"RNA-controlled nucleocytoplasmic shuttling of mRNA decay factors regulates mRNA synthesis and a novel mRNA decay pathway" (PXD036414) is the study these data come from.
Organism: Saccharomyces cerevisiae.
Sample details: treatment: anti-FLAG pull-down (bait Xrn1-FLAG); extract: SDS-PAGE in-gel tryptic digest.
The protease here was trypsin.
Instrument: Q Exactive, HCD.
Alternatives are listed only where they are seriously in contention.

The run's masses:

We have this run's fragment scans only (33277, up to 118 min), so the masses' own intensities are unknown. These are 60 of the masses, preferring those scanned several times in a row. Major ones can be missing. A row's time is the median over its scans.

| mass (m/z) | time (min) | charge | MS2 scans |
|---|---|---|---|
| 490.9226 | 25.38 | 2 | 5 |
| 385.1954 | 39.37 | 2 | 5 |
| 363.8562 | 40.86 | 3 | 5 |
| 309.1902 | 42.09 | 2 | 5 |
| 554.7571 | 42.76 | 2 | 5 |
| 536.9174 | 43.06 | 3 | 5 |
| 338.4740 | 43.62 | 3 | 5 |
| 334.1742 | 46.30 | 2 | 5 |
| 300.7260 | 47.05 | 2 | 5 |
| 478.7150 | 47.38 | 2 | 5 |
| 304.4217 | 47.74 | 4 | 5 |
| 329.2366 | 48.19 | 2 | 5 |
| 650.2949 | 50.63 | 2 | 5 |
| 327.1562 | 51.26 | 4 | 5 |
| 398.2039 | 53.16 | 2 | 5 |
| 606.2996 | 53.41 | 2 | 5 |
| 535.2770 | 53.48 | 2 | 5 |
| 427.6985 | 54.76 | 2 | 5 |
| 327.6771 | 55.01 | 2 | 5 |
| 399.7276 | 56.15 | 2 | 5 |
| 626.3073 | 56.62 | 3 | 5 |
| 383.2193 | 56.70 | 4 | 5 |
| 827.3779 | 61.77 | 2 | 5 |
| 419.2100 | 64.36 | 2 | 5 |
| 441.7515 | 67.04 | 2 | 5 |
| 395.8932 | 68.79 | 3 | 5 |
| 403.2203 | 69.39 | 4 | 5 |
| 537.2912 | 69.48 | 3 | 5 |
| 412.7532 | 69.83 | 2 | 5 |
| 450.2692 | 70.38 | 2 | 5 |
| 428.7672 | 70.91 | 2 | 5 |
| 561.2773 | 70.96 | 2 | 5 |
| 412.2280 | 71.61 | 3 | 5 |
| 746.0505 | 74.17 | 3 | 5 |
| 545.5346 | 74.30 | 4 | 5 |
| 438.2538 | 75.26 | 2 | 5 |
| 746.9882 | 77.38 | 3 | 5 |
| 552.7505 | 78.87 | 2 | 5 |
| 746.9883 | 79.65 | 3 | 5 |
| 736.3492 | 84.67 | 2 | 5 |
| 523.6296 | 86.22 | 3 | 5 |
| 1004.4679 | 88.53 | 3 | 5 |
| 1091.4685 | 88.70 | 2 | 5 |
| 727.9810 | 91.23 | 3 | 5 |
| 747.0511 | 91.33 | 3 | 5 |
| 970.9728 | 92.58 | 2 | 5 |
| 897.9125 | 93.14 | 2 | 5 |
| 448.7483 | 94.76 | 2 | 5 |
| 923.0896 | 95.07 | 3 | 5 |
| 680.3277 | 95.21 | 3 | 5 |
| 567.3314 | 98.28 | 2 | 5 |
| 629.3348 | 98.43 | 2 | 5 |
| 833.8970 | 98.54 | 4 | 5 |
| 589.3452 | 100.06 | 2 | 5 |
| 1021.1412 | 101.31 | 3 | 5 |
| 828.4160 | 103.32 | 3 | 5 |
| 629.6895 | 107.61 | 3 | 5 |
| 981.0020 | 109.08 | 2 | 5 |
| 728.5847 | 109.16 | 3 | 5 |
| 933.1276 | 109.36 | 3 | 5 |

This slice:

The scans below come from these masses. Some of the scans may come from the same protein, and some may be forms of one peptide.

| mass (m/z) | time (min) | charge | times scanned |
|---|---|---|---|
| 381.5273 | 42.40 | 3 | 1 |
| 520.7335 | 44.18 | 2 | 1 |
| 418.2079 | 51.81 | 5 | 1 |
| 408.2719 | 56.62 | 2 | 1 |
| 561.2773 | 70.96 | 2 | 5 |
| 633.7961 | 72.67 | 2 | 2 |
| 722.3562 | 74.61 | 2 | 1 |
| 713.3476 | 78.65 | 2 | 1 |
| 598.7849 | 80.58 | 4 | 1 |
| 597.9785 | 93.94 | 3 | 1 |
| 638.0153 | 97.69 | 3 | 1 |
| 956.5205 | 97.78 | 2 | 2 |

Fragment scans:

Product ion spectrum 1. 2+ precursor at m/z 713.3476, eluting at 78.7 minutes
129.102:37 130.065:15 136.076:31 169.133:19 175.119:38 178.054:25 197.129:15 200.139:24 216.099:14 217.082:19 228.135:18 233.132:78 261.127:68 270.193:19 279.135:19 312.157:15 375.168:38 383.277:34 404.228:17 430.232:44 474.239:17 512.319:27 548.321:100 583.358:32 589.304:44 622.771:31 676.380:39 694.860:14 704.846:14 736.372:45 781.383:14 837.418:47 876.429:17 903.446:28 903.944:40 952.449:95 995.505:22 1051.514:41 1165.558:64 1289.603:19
Putative peptide: M[Oxidation]LNVDTFGQASAR, probability 0.99
What each peak is:
952.45 → y9
233.13 → a2
261.13 → b2
1165.56 → y11
837.42 → y8
736.37 → y7
589.30 → y6
1051.51 → y10
375.17 → b3
175.12 → y1
200.14 → internal LN-CO
217.08 → internal DT
228.14 → internal LN
404.23 → y4
474.24 → b4
197.13 → b2-CH4SO

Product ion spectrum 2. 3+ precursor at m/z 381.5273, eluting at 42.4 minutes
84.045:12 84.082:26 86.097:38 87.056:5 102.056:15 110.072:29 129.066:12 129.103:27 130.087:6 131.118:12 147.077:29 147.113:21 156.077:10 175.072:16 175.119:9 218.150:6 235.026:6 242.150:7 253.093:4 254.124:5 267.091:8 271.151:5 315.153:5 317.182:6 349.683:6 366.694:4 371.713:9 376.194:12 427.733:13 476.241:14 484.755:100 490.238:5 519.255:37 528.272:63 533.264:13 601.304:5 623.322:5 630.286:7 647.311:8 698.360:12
Putative peptide: SSNRPPQSNR, probability 0.99
What each peak is:
484.76 → y8^2
528.27 → y9^2
147.08 → a2
175.07 → b2
476.24 → y8-NH3^2
427.73 → y7^2
698.36 → y6
84.05 → Q-NH3 immonium
376.19 → y3
175.12 → y1
349.68 → y6^2
87.06 → N immonium
601.30 → y5
271.15 → y2-H2O

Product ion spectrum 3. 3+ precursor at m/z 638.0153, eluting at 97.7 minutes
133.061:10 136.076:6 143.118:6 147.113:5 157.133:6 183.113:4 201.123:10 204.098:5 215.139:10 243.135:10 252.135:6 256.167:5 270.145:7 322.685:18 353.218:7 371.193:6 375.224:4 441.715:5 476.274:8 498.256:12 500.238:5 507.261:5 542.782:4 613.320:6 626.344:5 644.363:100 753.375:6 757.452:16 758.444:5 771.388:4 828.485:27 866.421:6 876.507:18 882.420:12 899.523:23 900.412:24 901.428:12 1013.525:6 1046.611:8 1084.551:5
Putative peptide: IEQELGTEIAAIPATIDK, probability 0.99
What each peak is:
644.36 → y6
828.49 → y8
899.52 → y9
322.69 → y6^2
757.45 → y7
498.26 → internal PATID
882.42 → b8-H2O
215.14 → a2
243.14 → b2
476.27 → y4
353.22 → internal AAIP
270.15 → internal PAT
613.32 → b5
753.38 → b7-H2O
1013.53 → b9
371.19 → b3
252.14 → internal PAT-H2O
147.11 → y1
500.24 → b4
626.34 → y6-H2O
1084.55 → b10
256.17 → internal IAA
375.22 → y3
771.39 → b7

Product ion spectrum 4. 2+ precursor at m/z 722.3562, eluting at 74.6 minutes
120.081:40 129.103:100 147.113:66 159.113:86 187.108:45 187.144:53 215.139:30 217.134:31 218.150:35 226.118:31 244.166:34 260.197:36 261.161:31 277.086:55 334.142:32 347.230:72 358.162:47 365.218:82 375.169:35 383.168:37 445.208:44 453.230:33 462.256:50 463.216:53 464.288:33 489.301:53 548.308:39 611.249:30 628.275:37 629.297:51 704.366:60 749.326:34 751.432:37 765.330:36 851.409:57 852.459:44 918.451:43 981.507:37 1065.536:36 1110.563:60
Putative peptide: SVM[Oxidation]EETYVQITK, probability 0.99
What each peak is:
129.10 → y1-H2O
159.11 → a2
147.11 → y1
1110.56 → y9
489.30 → y4
629.30 → y10^2
187.11 → b2
981.51 → y8
751.43 → y6
334.14 → b3

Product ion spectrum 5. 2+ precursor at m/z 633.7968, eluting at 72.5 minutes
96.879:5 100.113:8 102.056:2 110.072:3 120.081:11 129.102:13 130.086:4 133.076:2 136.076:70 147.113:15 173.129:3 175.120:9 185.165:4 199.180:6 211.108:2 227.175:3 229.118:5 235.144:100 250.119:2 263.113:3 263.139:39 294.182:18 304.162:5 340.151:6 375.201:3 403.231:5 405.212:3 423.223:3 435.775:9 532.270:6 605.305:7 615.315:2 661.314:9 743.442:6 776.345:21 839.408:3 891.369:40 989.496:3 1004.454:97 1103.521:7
Putative peptide: YVLDDEEVER, probability 0.99
What each peak is:
235.14 → a2
1004.45 → y8
136.08 → Y immonium
891.37 → y7
263.14 → b2
776.35 → y6
661.31 → y5
175.12 → y1
1103.52 → y9
532.27 → y4
304.16 → y2
229.12 → internal LD
403.23 → y3
102.06 → E immonium

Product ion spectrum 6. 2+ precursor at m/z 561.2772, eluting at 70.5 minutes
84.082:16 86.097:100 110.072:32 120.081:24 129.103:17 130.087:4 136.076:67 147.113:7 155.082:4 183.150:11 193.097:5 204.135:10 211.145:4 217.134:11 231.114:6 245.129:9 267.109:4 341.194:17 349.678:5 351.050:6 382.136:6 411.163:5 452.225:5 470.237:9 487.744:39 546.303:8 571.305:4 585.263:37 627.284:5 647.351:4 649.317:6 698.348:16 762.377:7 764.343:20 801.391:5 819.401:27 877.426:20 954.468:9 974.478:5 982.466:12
Putative peptide: FPLDDATNTK, probability 0.99
What each peak is:
86.10 → L/I immonium
487.74 → y9^2
120.08 → F immonium
877.43 → y8
764.34 → y7
129.10 → y1-H2O
84.08 → K-NH3 immonium
217.13 → a2
183.15 → internal PL-CO
245.13 → b2
147.11 → y1
649.32 → y6
974.48 → y9
211.15 → internal PL
130.09 → y1-NH3

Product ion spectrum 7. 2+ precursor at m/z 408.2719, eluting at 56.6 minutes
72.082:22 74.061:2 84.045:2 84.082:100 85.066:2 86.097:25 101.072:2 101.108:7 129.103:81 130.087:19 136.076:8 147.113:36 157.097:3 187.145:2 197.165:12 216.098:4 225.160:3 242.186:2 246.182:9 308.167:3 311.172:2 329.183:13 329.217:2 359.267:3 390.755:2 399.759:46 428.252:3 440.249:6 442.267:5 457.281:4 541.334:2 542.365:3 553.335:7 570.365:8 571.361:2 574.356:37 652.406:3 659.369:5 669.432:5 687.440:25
Putative peptide: KLSQLVK, probability 0.99
What each peak is:
84.08 → K-NH3 immonium
129.10 → y1-H2O
399.76 → precursor-NH3^2
574.36 → y5
147.11 → y1
687.44 → y6
86.10 → L/I immonium
72.08 → V immonium
130.09 → y1-NH3
329.18 → internal LSQ
246.18 → y2
570.37 → b5
101.11 → a1
553.34 → b5-NH3
440.25 → b4-NH3
669.43 → b6
442.27 → internal LSQL
216.10 → internal SQ
457.28 → b4
652.41 → b6-NH3
359.27 → y3
225.16 → b2-NH3
428.25 → internal SQLV
542.37 → a5
101.07 → Q immonium
84.05 → Q-NH3 immonium
242.19 → b2
329.22 → b3
311.17 → internal LSQ-H2O

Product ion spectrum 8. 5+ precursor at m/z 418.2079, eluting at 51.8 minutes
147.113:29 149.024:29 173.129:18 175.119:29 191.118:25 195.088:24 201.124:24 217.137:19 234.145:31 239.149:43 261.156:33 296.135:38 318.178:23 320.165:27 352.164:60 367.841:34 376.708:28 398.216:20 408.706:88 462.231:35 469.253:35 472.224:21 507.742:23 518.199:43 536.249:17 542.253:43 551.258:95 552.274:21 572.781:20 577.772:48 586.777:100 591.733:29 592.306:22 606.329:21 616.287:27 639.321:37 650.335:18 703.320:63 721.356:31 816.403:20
Putative peptide: TGHITTHHTDAVLSM[Oxidation]AHNK, probability 0.99
What each peak is:
586.78 → b11^2
551.26 → b10^2
408.71 → y7^2
703.32 → y6
352.16 → y6^2
577.77 → b11-H2O^2
542.25 → b10-H2O^2
296.14 → b3
639.32 → y6-CH4SO
469.25 → y4
367.84 → b10^3
261.16 → y2
147.11 → y1
376.71 → y7-CH4SO^2
616.29 → y5
320.17 → y6-CH4SO^2
195.09 → internal GH
201.12 → internal LS
816.40 → y7
398.22 → y3
173.13 → internal LS-CO

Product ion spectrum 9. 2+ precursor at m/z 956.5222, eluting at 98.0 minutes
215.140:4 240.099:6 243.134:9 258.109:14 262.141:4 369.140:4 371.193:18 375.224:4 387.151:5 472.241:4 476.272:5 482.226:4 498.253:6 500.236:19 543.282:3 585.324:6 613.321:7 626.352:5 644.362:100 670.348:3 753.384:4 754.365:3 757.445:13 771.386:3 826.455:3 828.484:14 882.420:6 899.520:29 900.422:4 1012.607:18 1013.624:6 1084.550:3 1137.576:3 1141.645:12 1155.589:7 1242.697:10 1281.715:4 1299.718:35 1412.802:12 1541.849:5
The same neutral mass as scan 3, in a different charge state and at about the same time. The peaks in common include that scan's b7, b10, y3, y4, y6, y7, y8 and y9.
Putative peptide: IEQELGTEIAAIPATIDK, probability 0.99
What each peak is:
644.36 → y6
1299.72 → y13
899.52 → y9
500.24 → b4
371.19 → b3
1012.61 → y10
258.11 → internal EQ
828.48 → y8
757.45 → y7
1141.65 → y11
1412.80 → y14
1242.70 → y12
243.13 → b2
613.32 → b5
1155.59 → b11
240.10 → internal EQ-H2O
882.42 → b8-H2O
498.25 → internal PATID
585.32 → a5
1541.85 → y15
387.15 → internal EQE
476.27 → y4
626.35 → y6-H2O
215.14 → a2
369.14 → internal EQE-H2O
262.14 → y2
482.23 → b4-H2O
375.22 → y3
472.24 → a4
1281.72 → y13-H2O
753.38 → b7-H2O
1084.55 → b10
1137.58 → b11-H2O
826.46 → y16-H2O^2
771.39 → b7
754.37 → b7-NH3

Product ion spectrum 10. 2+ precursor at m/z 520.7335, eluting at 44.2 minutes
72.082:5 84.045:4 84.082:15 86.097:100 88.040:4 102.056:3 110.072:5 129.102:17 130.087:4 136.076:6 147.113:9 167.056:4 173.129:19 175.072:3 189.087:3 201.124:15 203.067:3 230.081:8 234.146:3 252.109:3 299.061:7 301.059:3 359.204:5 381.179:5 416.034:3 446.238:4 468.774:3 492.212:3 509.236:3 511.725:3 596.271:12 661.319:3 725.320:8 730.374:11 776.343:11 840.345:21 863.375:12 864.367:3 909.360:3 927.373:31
Putative peptide: ISDESQM[Oxidation]SK, probability 0.99
What each peak is:
86.10 → L/I immonium
927.37 → y8
840.35 → y7
173.13 → a2
129.10 → y1-H2O
201.12 → b2
84.08 → K-NH3 immonium
863.38 → y8-CH4SO
596.27 → y5
776.34 → y7-CH4SO
147.11 → y1
725.32 → y6
381.18 → y3
130.09 → y1-NH3
88.04 → D immonium
84.05 → E-H2O immonium
511.73 → precursor-H2O^2
509.24 → y4
234.15 → y2
909.36 → y8-H2O
203.07 → internal SD
102.06 → E immonium
175.07 → internal SD-CO
492.21 → y4-NH3
661.32 → y6-CH4SO

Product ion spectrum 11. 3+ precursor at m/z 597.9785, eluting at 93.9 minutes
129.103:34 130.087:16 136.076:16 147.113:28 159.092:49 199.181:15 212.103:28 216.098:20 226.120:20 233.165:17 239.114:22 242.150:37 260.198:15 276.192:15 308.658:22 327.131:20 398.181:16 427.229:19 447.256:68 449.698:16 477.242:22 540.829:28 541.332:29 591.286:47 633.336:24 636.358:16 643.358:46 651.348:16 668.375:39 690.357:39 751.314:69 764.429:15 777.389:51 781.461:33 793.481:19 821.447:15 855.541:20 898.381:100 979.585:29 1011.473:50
Putative peptide: LQINQAIIFC[Carbamidomethyl]NSTNR, probability 0.99
What each peak is:
898.38 → y7
751.31 → y6
1011.47 → y8
591.29 → y5
668.38 → b6
242.15 → b2
781.46 → b7
477.24 → y4
427.23 → internal INQA
651.35 → b6-NH3
449.70 → y7^2
764.43 → b7-NH3

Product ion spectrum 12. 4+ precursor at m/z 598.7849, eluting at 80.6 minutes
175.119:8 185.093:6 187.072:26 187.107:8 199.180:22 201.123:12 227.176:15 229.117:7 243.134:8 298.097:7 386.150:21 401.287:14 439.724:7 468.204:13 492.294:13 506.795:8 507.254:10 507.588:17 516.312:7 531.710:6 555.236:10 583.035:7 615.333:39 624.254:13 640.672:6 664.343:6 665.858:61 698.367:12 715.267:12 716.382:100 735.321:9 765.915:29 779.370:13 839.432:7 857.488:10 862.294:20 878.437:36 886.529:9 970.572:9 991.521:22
Putative peptide: HC[Carbamidomethyl]GISC[Carbamidomethyl]M[Oxidation]VTTGGTNLRDDILR, probability 0.99
What each peak is:
716.38 → y13^2
665.86 → y12^2
615.33 → y11^2
765.92 → y14^2
199.18 → internal IL-CO
862.29 → b7
227.18 → internal IL
401.29 → y3
468.20 → b4
715.27 → b6
201.12 → internal IS
555.24 → b5
175.12 → y1
229.12 → internal DI
298.10 → b2
516.31 → y4
839.43 → y15^2
531.71 → b9^2

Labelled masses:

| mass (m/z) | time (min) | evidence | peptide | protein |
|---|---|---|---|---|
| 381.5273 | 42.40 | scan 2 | SSNRPPQSNR | SCD6 |
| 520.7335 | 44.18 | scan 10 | ISDESQM[Oxidation]SK | PWP1 |
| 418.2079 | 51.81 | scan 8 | TGHITTHHTDAVLSM[Oxidation]AHNK | PWP1 |
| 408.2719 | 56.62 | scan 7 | KLSQLVK | PIL1 (or a close relative) |
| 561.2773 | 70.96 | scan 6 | FPLDDATNTK | PWP1 |
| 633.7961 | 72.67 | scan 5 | YVLDDEEVER | PWP1 |
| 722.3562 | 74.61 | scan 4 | SVM[Oxidation]EETYVQITK | SEC63 |
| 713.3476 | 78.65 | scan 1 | M[Oxidation]LNVDTFGQASAR | SCD6 |
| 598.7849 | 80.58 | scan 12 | HC[Carbamidomethyl]GISC[Carbamidomethyl]M[Oxidation]VTTGGTNLRDDILR | DHH1 |
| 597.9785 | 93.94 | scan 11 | LQINQAIIFC[Carbamidomethyl]NSTNR | DHH1 |
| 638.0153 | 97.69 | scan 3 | IEQELGTEIAAIPATIDK | DHH1 |
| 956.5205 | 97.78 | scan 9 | IEQELGTEIAAIPATIDK | DHH1 |

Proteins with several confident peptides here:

- Scans 1 and 2: 2 peptides of Protein SCD6 (SCD6, P45978). These scans cover residues 185-194 and 270-282 of its 349 residues.
- Scans 3, 9, 11 and 12: 3 peptides of ATP-dependent RNA helicase DHH1 (DHH1, P39517). These scans cover residues 140-160, 281-295 and 398-415 of its 506 residues.
- Scans 5, 6, 8 and 10: 4 peptides of Periodic tryptophan protein 1 (PWP1, P21304). These scans cover residues 20-29, 278-296, 363-371 and 453-462 of its 576 residues.